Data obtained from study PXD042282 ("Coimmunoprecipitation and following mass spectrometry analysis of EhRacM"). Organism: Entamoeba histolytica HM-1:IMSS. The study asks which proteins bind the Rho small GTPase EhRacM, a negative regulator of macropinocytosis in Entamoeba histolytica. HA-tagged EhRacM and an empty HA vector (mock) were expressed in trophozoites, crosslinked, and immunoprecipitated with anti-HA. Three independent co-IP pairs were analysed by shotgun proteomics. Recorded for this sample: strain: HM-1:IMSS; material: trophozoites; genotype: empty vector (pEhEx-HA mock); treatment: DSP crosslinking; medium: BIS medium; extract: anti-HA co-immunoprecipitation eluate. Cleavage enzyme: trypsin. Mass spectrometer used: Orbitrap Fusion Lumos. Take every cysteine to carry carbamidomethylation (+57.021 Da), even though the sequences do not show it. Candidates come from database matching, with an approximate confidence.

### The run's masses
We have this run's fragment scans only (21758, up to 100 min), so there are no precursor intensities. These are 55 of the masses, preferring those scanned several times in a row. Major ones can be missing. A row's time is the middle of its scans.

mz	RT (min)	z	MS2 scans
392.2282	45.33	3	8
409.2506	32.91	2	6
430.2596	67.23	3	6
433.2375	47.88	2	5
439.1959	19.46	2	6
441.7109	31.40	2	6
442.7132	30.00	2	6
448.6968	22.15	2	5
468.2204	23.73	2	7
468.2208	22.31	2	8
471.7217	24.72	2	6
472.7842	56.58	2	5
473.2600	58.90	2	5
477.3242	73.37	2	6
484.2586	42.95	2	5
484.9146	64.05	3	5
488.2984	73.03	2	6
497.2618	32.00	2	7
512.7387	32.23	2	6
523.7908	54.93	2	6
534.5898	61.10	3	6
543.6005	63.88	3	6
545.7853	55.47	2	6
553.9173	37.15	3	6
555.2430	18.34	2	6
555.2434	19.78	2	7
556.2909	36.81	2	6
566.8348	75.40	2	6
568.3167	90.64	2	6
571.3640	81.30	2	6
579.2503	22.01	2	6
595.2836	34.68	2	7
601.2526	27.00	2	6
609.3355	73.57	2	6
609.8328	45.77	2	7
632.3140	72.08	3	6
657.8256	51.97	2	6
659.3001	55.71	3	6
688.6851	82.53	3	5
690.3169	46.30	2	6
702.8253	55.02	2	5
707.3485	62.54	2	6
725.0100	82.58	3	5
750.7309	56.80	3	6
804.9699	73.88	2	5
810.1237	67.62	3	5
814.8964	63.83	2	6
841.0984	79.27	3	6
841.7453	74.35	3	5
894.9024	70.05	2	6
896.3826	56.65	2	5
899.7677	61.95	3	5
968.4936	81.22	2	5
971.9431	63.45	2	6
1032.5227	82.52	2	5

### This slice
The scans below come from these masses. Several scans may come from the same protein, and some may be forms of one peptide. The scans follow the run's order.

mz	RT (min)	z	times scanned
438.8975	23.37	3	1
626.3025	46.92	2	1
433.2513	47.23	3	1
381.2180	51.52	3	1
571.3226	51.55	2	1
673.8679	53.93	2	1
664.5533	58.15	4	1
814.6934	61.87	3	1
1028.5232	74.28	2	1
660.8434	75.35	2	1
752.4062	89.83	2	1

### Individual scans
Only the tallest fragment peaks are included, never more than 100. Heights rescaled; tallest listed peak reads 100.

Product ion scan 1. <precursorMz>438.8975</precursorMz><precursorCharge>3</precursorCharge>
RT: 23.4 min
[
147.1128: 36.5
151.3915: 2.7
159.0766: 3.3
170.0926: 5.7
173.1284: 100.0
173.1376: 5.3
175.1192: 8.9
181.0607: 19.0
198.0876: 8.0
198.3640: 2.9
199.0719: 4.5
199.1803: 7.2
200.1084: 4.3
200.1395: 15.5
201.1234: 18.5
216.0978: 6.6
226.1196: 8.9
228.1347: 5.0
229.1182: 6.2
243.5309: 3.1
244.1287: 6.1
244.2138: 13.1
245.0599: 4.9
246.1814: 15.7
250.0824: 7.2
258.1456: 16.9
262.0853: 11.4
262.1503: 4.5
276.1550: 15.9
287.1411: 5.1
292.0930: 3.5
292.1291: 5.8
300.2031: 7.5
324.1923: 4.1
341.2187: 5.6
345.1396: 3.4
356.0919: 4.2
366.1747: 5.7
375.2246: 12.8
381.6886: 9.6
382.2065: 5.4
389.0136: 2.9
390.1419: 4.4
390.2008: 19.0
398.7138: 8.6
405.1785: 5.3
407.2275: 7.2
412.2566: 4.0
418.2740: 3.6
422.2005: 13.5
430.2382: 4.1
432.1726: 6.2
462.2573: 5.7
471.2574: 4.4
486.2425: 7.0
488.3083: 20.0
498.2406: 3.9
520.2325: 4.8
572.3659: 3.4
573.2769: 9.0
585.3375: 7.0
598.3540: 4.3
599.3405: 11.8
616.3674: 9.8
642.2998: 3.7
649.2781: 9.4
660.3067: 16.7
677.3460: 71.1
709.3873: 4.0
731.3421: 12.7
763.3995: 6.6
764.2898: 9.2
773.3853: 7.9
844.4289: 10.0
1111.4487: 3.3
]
Labelled peaks: 175.1192 is y1 +R; 262.1503 is y2 +S; 200.1084 is y3++ +H; 486.2425 is y4 +S; 573.2769 is y5 +S; 287.1411 is y5++; 660.3067 is y6 +S; 731.3421 is y7 +A; 366.1747 is y7++; 844.4289 is y8 +L; 244.1287 is b2 +DK; 471.2574 is b4 +NI; 642.2998 is y6-H2O; 226.1196 is b2-H2O
Possible sequences:
- DKNILASSSHSR: fairly confident, 90%
Source protein: WD repeat-containing protein (EHI_006060, C4M2P0)
Probably mixed in: NM[Oxidation]QLVEK, charge 2, m/z 439.23; its peaks: 147.1128 is y1; 262.0853 is b2; 276.1550 is y2; 375.2246 is y3; 390.1419 is b3; 488.3083 is y4; 616.3674 is y5; 763.3995 is y6

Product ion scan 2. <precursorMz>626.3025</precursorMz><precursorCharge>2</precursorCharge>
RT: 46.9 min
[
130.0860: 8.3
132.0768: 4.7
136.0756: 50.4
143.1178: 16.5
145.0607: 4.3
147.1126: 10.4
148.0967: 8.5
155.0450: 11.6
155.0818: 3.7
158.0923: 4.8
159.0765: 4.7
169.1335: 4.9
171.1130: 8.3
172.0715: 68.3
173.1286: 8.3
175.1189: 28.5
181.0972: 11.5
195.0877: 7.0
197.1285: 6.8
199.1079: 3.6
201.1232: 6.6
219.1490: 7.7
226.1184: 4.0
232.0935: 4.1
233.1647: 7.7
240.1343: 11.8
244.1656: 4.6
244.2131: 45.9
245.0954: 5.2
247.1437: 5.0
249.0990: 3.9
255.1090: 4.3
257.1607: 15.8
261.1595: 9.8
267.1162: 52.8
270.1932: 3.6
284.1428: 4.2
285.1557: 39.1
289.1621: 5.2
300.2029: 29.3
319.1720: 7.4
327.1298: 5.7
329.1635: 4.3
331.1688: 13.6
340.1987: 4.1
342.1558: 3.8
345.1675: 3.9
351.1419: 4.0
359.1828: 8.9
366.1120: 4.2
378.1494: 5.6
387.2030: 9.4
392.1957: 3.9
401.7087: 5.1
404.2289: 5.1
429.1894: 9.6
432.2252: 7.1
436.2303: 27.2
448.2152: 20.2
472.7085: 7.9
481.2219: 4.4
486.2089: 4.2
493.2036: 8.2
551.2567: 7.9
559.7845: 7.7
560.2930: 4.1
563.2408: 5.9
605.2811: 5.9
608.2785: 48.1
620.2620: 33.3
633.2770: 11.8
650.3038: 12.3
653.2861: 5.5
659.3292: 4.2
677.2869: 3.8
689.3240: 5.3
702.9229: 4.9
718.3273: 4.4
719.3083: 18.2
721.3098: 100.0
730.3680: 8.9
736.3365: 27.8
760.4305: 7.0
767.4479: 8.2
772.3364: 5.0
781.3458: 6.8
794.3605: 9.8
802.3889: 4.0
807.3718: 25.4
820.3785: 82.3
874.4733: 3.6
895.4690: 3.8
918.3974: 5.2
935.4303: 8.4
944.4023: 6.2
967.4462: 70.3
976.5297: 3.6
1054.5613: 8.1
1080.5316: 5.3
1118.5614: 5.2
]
Labelled peaks: 175.1189 is y1 +R; 319.1720 is y3 +SG; 448.2152 is y4 +E; 563.2408 is y5 +D; 620.2620 is y6 +G; 721.3098 is y7 +T; 820.3785 is y8 +V; 967.4462 is y9 +F; 1080.5316 is y10 +I; 172.0715 is b2 +GN; 285.1557 is b3 +I; 432.2252 is b4 +F; 158.0923 is y1-NH3; 155.0450 is b2-NH3; 257.1607 is a3; 404.2289 is a4
Possible sequences:
- GNIFVTGDESGR: confident, 99%
Source protein: WD repeat-containing protein (EHI_006060, C4M2P0)

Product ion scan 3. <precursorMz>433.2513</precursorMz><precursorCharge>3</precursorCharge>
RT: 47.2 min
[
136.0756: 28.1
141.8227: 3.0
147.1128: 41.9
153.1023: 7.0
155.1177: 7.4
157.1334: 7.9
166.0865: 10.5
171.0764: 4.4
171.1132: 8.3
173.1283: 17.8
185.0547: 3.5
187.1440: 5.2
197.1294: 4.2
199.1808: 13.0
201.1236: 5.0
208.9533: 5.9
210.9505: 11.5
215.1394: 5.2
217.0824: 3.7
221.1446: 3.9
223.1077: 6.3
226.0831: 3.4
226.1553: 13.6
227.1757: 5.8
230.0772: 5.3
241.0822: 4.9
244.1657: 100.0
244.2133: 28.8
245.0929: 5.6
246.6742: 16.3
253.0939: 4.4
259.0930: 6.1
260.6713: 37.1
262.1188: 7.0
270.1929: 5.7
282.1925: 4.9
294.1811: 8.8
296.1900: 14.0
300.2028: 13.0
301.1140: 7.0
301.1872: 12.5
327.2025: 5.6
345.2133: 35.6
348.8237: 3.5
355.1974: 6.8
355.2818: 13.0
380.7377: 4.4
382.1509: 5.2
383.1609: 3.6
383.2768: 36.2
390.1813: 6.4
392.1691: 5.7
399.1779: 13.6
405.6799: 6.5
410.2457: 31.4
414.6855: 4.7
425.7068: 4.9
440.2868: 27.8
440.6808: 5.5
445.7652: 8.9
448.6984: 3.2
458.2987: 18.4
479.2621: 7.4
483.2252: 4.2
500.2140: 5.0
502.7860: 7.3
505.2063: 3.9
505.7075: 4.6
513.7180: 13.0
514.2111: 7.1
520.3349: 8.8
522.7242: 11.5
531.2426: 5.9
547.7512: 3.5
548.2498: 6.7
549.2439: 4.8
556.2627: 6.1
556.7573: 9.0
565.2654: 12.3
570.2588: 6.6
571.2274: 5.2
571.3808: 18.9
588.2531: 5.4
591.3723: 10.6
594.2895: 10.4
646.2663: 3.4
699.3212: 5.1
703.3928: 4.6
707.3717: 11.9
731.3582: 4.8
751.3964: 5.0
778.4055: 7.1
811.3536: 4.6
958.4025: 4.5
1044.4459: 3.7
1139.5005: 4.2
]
Labelled peaks: 147.1128 is y1 +K; 294.1811 is y2 +F; 479.2621 is y4 +AN; 594.2895 is y5 +D; 707.3717 is y6 +L; 778.4055 is y7 +A; 270.1929 is b2 +RL; 383.2768 is b3 +L; 520.3349 is b4 +H; 260.6713 is b4++; 591.3723 is b5 +A; 296.1900 is b5++; 410.2457 is b7++ +LD; 445.7652 is b8++ +A; 502.7860 is b9++ +N; 355.2818 is a3; 301.1140 is internal DAN
Possible sequences:
- RLLHALDANFK: confident, 99%
Source protein: Methionine aminopeptidase 2 (EHI_126880, C4LWW4)

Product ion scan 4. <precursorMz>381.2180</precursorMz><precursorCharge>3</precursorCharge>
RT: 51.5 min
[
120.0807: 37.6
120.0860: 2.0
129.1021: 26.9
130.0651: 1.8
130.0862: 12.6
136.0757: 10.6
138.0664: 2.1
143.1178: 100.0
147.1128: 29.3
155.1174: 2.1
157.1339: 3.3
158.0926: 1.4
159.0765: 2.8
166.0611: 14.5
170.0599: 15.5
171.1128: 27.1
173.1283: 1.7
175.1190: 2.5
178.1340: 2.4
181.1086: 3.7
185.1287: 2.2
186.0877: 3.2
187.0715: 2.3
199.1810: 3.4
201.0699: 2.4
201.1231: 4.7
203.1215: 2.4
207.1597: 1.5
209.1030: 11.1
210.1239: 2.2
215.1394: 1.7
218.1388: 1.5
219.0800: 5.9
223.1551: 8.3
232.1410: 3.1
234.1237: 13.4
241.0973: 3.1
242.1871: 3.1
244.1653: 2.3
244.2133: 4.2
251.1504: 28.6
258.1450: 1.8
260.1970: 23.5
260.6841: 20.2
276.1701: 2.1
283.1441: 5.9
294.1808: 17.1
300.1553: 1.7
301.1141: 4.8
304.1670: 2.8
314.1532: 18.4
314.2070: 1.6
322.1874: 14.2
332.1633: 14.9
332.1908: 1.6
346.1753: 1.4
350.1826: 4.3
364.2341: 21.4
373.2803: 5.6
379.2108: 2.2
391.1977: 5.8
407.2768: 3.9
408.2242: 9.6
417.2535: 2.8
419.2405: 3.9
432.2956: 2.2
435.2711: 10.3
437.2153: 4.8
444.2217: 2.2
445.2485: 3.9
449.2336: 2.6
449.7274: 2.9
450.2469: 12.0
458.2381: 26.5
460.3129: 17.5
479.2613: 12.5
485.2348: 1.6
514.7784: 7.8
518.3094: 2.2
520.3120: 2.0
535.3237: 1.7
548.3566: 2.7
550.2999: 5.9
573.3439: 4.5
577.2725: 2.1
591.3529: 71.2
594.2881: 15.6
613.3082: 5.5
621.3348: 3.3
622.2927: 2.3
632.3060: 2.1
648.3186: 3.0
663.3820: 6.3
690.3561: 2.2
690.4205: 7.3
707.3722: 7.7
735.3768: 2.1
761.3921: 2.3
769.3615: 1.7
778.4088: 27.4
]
Against scan 3, the neutral mass is about 156.10 Da lighter. Shared peaks include scan 3's y1, y2, y4, y5, y6 and y7. Shifted by that mass, divided by the ion's charge: scan 3's b4 to 364.2341 (b3 here), b5 to 435.2711 (b4 here), b5++ to 218.1388 (b4++ here), b7++ to 332.1908 (b6++ here).
Labelled peaks: 147.1128 is y1 +K; 294.1808 is y2 +F; 408.2242 is y3 +N; 479.2613 is y4 +A; 594.2881 is y5 +D; 707.3722 is y6 +L; 778.4088 is y7 +A; 458.2381 is y8++ +H; 514.7784 is y9++ +L; 364.2341 is b3 +LLH; 435.2711 is b4 +A; 218.1388 is b4++; 548.3566 is b5 +L; 663.3820 is b6 +D; 332.1908 is b6++; 129.1021 is y1-H2O; 130.0862 is y1-NH3; 276.1701 is y2-H2O; 391.1977 is y3-NH3; 449.2336 is y8-H2O++; 449.7274 is y8-NH3++; 199.1810 is a2; 407.2768 is a4; 300.1553 is internal ALD; 301.1141 is internal DAN; 322.1874 is internal LHA; 437.2153 is internal HALD; 120.0807 is imm. F
Possible sequences:
- LLHALDANFK: confident, 99%
Source protein: Methionine aminopeptidase 2 (EHI_126880, C4LWW4)
Probably mixed in: AVMSILK, charge 2, m/z 381.23; its peaks: 171.1128 is b2; 260.1970 is y2; 373.2803 is y3; 460.3129 is y4; 591.3529 is y5; 690.4205 is y6

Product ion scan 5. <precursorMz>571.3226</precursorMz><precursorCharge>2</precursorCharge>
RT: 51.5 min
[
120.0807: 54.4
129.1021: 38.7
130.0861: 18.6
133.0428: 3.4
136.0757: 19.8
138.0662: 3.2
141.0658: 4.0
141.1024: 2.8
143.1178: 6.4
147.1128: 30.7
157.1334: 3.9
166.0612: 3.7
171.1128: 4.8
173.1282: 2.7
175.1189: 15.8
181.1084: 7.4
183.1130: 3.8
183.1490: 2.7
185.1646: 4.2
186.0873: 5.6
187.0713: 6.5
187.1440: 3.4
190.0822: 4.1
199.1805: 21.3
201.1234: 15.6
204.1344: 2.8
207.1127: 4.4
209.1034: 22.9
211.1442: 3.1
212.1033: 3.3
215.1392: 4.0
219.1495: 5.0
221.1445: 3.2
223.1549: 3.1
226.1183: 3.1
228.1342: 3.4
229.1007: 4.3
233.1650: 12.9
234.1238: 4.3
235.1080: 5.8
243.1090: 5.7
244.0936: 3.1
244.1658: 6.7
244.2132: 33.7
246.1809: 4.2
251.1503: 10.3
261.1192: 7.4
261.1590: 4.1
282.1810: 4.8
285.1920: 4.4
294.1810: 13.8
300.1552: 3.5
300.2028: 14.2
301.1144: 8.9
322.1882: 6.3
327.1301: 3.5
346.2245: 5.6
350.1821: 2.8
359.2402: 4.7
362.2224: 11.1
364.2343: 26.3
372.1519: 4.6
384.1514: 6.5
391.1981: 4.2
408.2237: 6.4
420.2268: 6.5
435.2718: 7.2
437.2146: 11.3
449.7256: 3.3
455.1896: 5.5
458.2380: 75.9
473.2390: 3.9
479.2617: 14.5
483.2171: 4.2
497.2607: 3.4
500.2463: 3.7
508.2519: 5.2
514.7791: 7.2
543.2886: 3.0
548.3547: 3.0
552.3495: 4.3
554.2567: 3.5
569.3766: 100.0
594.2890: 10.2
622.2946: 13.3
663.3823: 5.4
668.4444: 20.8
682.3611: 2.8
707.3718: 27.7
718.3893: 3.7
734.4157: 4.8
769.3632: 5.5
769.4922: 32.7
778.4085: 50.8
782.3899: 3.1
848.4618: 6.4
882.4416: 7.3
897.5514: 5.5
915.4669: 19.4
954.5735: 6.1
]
Same neutral mass as scan 4, in a different charge state and at about the same time. The peaks in common include that scan's y2, y3, y4, y5, y6, y7, y8++ and y9++.
Labelled peaks: 147.1128 is y1 +K; 294.1810 is y2 +F; 408.2237 is y3 +N; 479.2617 is y4 +A; 594.2890 is y5 +D; 707.3718 is y6 +L; 778.4085 is y7 +A; 915.4669 is y8 +H; 458.2380 is y8++; 514.7791 is y9++ +L; 364.2343 is b3 +LLH; 435.2718 is b4 +A; 548.3547 is b5 +L; 663.3823 is b6 +D; 734.4157 is b7 +A; 848.4618 is b8 +N; 129.1021 is y1-H2O; 130.0861 is y1-NH3; 391.1981 is y3-NH3; 449.7256 is y8-NH3++; 346.2245 is b3-H2O; 199.1805 is a2; 300.1552 is internal ALD; 301.1144 is internal DAN; 322.1882 is internal LHA; 437.2146 is internal HALD; 120.0807 is imm. F
Possible sequences:
- LLHALDANFK: confident, 99%
Source protein: Methionine aminopeptidase 2 (EHI_126880, C4LWW4)

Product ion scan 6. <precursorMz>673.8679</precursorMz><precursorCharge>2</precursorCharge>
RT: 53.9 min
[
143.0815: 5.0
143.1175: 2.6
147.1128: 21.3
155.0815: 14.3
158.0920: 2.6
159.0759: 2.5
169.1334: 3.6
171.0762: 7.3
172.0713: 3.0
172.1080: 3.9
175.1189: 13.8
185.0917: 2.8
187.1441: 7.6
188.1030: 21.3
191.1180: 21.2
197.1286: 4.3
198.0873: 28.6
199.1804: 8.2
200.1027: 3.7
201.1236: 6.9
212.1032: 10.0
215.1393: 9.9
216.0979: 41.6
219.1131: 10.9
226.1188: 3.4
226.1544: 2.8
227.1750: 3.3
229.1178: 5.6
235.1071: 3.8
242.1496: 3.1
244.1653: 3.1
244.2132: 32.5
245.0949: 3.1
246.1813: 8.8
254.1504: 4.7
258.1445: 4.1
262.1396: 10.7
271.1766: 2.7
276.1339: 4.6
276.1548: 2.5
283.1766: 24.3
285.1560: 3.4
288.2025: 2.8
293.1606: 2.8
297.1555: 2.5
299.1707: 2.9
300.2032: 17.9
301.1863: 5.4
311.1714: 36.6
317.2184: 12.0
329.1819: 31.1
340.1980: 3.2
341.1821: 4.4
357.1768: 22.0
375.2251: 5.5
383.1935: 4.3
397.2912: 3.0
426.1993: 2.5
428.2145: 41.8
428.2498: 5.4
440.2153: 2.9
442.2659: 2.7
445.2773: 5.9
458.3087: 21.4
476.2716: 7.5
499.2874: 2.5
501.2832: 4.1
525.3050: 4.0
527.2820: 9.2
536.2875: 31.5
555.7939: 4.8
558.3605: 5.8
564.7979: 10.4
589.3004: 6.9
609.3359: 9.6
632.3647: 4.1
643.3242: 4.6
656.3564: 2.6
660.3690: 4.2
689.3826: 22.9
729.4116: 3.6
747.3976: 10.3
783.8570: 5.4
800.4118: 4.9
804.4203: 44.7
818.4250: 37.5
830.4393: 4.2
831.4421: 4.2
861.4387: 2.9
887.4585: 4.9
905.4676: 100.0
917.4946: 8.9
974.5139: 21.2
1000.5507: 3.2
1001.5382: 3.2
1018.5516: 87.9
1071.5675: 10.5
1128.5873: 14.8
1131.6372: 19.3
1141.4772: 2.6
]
Labelled peaks: 175.1189 is y1 +R; 288.2025 is y2 +I; 458.3087 is y4 +GI; 660.3690 is y6 +SD; 747.3976 is y7 +S; 804.4203 is y8 +G; 905.4676 is y9 +T; 1018.5516 is y10 +I; 1131.6372 is y11 +I; 216.0979 is b2 +NT; 329.1819 is b3 +I; 442.2659 is b4 +I; 158.0920 is y1-NH3; 271.1766 is y2-NH3; 887.4585 is y9-H2O; 1000.5507 is y10-H2O; 198.0873 is b2-H2O; 311.1714 is b3-H2O; 525.3050 is b5-H2O; 188.1030 is a2; 301.1863 is a3; 159.0759 is internal TG; 187.1441 is internal TI-CO; 197.1286 is internal TI-H2O; 199.1804 is internal II-CO; 215.1393 is internal TI; 227.1750 is internal II
Possible sequences:
- NTIITGSSDGIIR: confident, 99%
Source protein: WD repeat-containing protein (EHI_006060, C4M2P0)

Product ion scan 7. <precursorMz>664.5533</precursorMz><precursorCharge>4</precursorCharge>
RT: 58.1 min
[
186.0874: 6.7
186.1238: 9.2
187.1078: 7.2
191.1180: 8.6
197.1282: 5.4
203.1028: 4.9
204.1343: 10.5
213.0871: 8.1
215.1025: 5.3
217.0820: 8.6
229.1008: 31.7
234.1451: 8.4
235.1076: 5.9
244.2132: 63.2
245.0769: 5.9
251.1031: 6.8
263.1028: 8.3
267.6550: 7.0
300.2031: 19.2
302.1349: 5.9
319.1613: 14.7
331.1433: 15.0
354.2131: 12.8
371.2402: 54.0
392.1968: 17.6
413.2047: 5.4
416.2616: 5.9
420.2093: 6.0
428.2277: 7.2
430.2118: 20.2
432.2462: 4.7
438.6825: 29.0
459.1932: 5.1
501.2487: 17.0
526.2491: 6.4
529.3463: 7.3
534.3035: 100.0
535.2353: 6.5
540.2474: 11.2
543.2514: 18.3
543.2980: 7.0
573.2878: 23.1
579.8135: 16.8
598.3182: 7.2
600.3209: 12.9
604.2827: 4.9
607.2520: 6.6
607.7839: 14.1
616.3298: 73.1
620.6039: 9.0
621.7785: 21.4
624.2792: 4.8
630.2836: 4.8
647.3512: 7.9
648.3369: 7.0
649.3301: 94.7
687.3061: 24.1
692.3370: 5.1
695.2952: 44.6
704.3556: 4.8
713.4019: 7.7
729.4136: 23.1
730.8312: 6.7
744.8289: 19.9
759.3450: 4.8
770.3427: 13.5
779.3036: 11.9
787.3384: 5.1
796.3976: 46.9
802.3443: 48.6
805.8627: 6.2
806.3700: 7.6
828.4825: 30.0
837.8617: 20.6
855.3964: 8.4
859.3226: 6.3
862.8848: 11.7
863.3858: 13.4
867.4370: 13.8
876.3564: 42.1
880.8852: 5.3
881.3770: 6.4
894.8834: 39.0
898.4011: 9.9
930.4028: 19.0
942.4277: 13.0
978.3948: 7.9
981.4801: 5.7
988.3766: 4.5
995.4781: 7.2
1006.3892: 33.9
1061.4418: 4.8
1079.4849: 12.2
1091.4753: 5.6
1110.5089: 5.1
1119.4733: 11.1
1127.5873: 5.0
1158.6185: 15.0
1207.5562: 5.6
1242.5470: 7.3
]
Labelled peaks: 371.2402 is y3 +PVR; 186.1238 is y3++; 534.3035 is y4 +Y; 267.6550 is y4++; 649.3301 is y5 +D; 796.3976 is y6 +F; 867.4370 is y7 +A; 981.4801 is y8 +N; 428.2277 is b4; 543.2514 is b5 +D; 630.2836 is b6 +S; 687.3061 is b7 +G; 855.3964 is b9 +PA; 942.4277 is b10 +S; 1079.4849 is b11 +H; 540.2474 is b11++; 1242.5470 is b12 +Y; 621.7785 is b12++; 695.2952 is b13++ +M[Oxidation]; 744.8289 is b14++ +V; 802.3443 is b15++ +D; 535.2353 is b15+++; 837.8617 is b16++ +A; 894.8834 is b17++ +N; 930.4028 is b18++ +A; 620.6039 is b18+++; 1061.4418 is b20++ +FD; 354.2131 is y3-NH3; 186.0874 is internal AN; 187.1078 is internal VD-CO; 197.1282 is internal PV; 215.1025 is internal VD; 235.1076 is internal FD-CO; 263.1028 is internal FD
Possible sequences:
- GRVDDSGPASHYM[Oxidation]VDANAFDYPVR: confident, 99%
Source protein: Methionine aminopeptidase 2 (EHI_126880, C4LWW4)

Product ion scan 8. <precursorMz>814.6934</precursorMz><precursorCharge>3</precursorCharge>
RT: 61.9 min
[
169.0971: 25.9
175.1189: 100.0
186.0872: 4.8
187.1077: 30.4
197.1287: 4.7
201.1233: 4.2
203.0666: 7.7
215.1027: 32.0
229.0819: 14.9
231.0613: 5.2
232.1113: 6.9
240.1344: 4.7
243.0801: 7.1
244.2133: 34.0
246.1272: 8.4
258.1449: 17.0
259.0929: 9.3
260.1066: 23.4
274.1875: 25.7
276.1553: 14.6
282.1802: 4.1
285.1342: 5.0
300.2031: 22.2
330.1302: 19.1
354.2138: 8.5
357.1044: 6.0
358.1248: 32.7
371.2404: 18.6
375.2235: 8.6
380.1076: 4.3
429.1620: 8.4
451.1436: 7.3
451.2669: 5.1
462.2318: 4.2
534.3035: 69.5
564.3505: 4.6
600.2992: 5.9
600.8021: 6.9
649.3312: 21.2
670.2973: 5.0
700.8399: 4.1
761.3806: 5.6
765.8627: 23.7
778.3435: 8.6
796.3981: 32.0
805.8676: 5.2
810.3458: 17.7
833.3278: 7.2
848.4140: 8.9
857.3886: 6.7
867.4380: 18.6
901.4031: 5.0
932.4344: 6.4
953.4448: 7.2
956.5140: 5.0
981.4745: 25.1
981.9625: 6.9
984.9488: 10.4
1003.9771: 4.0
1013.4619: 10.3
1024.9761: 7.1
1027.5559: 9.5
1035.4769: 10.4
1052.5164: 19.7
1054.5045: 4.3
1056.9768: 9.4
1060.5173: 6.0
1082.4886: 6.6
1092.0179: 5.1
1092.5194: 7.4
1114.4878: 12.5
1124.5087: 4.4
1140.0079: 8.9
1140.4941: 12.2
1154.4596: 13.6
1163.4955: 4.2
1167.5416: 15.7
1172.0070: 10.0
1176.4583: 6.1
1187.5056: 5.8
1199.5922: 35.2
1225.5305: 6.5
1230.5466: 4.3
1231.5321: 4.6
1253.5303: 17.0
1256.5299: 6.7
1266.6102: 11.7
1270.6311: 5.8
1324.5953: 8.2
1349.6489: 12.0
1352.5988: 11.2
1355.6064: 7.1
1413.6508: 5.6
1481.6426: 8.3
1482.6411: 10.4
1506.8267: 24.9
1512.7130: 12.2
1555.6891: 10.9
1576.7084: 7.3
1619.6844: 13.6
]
Relative to scan 7, the neutral mass is about 213.13 Da lighter. Shared peaks include that scan's y3, y4, y5, y6, y7 and y8. Moved by the same mass: that scan's b4 to 215.1027 (b2 here), b5 to 330.1302 (b3 here).
Labelled peaks: 175.1189 is y1 +R; 274.1875 is y2 +V; 371.2404 is y3 +P; 534.3035 is y4 +Y; 649.3312 is y5 +D; 796.3981 is y6 +F; 867.4380 is y7 +A; 981.4745 is y8 +N; 1052.5164 is y9 +A; 1167.5416 is y10 +D; 1266.6102 is y11 +V; 1413.6508 is y12 +M[Oxidation]; 1576.7084 is y13 +Y; 857.3886 is y14++ +H; 984.9488 is y17++ +PAS; 1013.4619 is y18++ +G; 1056.9768 is y19++ +S; 1114.4878 is y20++ +D; 1172.0070 is y21++ +D; 215.1027 is b2 +VD; 330.1302 is b3 +D; 1176.4583 is b11; 354.2138 is y3-NH3; 1349.6489 is y12-CH4SO; 1512.7130 is y13-CH4SO; 1024.9761 is y19-CH4SO++; 1082.4886 is y20-CH4SO++; 1140.0079 is y21-CH4SO++; 1163.4955 is y21-NH3++; 187.1077 is a2; 169.0971 is internal PA; 186.0872 is internal AN; 197.1287 is internal PV; 203.0666 is internal DS; 231.0613 is internal DD
Possible sequences:
- VDDSGPASHYM[Oxidation]VDANAFDYPVR: confident, 99%
Source protein: Methionine aminopeptidase 2 (EHI_126880, C4LWW4)

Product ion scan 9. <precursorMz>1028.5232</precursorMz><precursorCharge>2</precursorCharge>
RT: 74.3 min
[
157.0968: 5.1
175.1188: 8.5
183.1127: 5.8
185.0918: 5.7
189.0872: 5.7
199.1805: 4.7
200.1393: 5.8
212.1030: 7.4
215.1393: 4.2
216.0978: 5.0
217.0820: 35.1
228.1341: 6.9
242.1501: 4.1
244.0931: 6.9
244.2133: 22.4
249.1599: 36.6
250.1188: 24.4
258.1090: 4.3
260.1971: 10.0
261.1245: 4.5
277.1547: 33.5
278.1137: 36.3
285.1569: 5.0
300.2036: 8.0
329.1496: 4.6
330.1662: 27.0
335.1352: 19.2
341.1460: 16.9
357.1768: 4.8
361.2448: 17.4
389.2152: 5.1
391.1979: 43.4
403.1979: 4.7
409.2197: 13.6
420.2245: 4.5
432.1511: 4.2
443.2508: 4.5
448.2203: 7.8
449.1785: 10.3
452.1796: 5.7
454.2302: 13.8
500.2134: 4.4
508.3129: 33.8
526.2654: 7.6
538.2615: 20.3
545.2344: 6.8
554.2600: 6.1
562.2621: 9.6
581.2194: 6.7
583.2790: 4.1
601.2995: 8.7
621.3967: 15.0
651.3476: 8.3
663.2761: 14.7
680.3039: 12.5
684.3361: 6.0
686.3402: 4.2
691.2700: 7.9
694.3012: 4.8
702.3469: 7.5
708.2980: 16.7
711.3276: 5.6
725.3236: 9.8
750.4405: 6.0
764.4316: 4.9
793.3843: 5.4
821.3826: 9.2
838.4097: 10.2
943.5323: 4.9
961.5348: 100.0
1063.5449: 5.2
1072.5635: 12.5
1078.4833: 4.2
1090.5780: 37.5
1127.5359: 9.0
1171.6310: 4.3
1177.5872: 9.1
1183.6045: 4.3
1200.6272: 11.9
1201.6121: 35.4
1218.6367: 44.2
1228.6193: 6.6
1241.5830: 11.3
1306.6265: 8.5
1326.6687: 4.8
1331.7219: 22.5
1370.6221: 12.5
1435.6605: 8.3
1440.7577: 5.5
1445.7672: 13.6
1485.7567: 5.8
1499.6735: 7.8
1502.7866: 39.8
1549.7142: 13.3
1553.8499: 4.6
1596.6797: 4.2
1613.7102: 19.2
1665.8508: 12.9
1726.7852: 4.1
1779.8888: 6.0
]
Labelled peaks: 260.1971 is y2 +LK; 361.2448 is y3 +T; 508.3129 is y4 +F; 621.3967 is y5 +I; 750.4405 is y6 +E; 961.5348 is y8 +PN; 1090.5780 is y9 +E; 1218.6367 is y10 +Q; 1331.7219 is y11 +I; 1445.7672 is y12 +N; 1502.7866 is y13 +G; 1665.8508 is y14 +Y; 1779.8888 is y15 +N; 277.1547 is b2 +LY; 391.1979 is b3 +N; 554.2600 is b4 +Y; 725.3236 is b6 +GN; 838.4097 is b7 +I; 1435.6605 is b12; 943.5323 is y8-H2O; 1072.5635 is y9-H2O; 1200.6272 is y10-H2O; 1201.6121 is y10-NH3; 1485.7567 is y13-NH3; 708.2980 is b6-NH3; 821.3826 is b7-NH3; 1078.4833 is b9-NH3; 249.1599 is a2; 526.2654 is a4; 200.1393 is internal NI-CO; 212.1030 is internal PN; 215.1393 is internal TL; 216.0978 is internal NE-CO; 228.1341 is internal NI; 242.1501 is internal IQ; 244.0931 is internal NE; 250.1188 is internal YN-CO; 258.1090 is internal QE; 278.1137 is internal YN; 285.1569 is internal GNI; 335.1352 is internal NYG; 341.1460 is internal EPN; 357.1768 is internal NEI; 448.2203 is internal YGNI; 449.1785 is internal NYGN; 454.2302 is internal PNEI; 601.2995 is internal PNEIF; 702.3469 is internal PNEIFT
Possible sequences:
- LYNYGNIQEPNEIFTLK: confident, 99%
Source protein: WD repeat-containing protein (EHI_006060, C4M2P0)

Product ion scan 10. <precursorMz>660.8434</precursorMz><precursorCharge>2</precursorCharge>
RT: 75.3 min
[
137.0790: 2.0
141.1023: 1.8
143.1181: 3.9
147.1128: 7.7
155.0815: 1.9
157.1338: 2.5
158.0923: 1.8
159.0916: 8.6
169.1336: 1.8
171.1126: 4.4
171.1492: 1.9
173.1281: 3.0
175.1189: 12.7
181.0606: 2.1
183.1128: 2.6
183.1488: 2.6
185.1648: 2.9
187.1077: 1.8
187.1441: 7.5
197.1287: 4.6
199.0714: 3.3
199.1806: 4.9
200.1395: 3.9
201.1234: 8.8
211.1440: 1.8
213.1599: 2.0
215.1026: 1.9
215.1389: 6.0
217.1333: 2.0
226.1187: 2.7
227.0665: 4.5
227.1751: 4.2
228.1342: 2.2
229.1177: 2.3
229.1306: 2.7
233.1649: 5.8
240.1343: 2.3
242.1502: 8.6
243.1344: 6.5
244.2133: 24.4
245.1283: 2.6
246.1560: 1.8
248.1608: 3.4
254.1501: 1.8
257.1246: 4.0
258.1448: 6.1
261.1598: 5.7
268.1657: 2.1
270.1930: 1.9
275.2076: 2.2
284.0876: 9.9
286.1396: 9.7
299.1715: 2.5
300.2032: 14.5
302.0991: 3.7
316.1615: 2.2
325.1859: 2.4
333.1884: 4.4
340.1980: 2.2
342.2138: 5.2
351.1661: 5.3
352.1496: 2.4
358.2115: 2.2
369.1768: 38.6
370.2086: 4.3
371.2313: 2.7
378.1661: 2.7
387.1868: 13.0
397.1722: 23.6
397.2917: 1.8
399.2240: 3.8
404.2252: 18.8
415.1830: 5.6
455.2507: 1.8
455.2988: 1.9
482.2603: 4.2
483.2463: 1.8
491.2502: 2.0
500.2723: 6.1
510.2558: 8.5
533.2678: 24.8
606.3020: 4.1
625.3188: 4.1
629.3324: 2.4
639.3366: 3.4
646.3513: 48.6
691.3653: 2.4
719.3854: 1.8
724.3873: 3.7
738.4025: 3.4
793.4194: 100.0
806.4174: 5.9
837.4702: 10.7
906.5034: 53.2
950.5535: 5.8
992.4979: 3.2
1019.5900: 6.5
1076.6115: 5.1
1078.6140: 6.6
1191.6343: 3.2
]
Labelled peaks: none made
Possible sequences: none found
Some peaks fit a peptide that may have been co-isolated: GALGALVVYDITK, charge 2, m/z 660.38; its peaks: 147.1128 is y1; 242.1502 is b3; 248.1608 is y2; 299.1715 is b4; 370.2086 is b5; 639.3366 is y5; 738.4025 is y6; 837.4702 is y7; 950.5535 is y8; 1078.6140 is y10

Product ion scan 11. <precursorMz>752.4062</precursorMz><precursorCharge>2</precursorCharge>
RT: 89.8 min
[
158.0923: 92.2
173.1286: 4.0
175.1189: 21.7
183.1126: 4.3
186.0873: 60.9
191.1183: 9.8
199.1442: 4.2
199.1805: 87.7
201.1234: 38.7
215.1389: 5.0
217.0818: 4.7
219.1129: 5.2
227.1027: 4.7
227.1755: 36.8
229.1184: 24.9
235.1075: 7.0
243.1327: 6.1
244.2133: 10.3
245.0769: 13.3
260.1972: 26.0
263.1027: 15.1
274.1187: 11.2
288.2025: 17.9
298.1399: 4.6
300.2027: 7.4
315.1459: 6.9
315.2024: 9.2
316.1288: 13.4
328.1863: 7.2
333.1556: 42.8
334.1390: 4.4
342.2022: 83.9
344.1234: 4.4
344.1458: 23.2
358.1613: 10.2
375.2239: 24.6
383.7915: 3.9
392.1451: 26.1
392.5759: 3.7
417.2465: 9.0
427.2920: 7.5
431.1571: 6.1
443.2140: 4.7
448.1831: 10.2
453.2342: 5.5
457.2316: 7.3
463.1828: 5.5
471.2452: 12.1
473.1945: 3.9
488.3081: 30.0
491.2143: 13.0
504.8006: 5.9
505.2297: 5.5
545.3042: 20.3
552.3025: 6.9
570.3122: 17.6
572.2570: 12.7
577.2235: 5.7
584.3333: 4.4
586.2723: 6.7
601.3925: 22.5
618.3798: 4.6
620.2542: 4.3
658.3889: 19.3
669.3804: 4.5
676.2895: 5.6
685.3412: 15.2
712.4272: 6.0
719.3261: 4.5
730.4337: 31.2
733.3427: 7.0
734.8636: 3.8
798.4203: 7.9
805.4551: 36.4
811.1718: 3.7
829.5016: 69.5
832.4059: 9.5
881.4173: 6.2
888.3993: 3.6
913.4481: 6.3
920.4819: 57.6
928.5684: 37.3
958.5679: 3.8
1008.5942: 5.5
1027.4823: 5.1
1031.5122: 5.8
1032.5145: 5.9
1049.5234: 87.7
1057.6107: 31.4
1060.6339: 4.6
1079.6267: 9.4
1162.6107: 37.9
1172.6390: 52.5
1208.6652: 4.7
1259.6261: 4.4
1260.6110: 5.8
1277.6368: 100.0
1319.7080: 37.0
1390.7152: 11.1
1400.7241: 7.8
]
Labelled peaks: 175.1189 is y1 +R; 288.2025 is y2 +I; 417.2465 is y3 +E; 545.3042 is y4 +Q; 658.3889 is y5 +I; 805.4551 is y6 +F; 920.4819 is y7 +D; 1049.5234 is y8 +E; 1162.6107 is y9 +I; 1277.6368 is y10 +D; 1390.7152 is y11 +L; 227.1755 is b2 +LL; 342.2022 is b3 +D; 584.3333 is b5 +IE; 158.0923 is y1-NH3; 1031.5122 is y8-H2O; 1259.6261 is y10-H2O; 1260.6110 is y10-NH3; 199.1805 is a2; 201.1234 is internal LD-CO; 215.1389 is internal IE-CO; 217.0818 is internal ED-CO; 229.1184 is internal LD; 235.1075 is internal DF-CO; 243.1327 is internal IE; 245.0769 is internal ED; 263.1027 is internal DF; 358.1613 is internal DIE; 392.1451 is internal EDF; 471.2452 is internal LDIE; 505.2297 is internal IEDF; 1032.5145 is y8-H2O 13C
Possible sequences:
- LLDIEDFIQEIR: confident, 99%
Source protein: Uncharacterized protein (EHI_114200, C4M427)

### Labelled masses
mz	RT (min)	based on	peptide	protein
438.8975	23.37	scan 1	DKNILASSSHSR	WD repeat-containing protein (C4M2P0)
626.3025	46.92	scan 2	GNIFVTGDESGR	WD repeat-containing protein (C4M2P0)
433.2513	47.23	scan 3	RLLHALDANFK	Methionine aminopeptidase 2 (C4LWW4)
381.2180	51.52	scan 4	LLHALDANFK	Methionine aminopeptidase 2 (C4LWW4)
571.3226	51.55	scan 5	LLHALDANFK	Methionine aminopeptidase 2 (C4LWW4)
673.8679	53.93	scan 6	NTIITGSSDGIIR	WD repeat-containing protein (C4M2P0)
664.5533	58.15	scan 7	GRVDDSGPASHYM[Oxidation]VDANAFDYPVR	Methionine aminopeptidase 2 (C4LWW4)
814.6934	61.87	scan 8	VDDSGPASHYM[Oxidation]VDANAFDYPVR	Methionine aminopeptidase 2 (C4LWW4)
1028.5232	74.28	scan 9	LYNYGNIQEPNEIFTLK	WD repeat-containing protein (C4M2P0)
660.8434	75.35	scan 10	unlabelled	-
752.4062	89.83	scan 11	LLDIEDFIQEIR	Uncharacterized protein (C4M427)

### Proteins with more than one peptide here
- Scans 1, 2, 6 and 9: 4 peptides of WD repeat-containing protein (EHI_006060, C4M2P0). These scans cover residues 44-60, 116-127, 241-253 and 281-292 of its 363 residues.
- Scans 3, 4, 5, 7 and 8: 4 peptides of Methionine aminopeptidase 2 (EHI_126880, C4LWW4). These scans cover residues 307-330 and 336-346 of its 413 residues.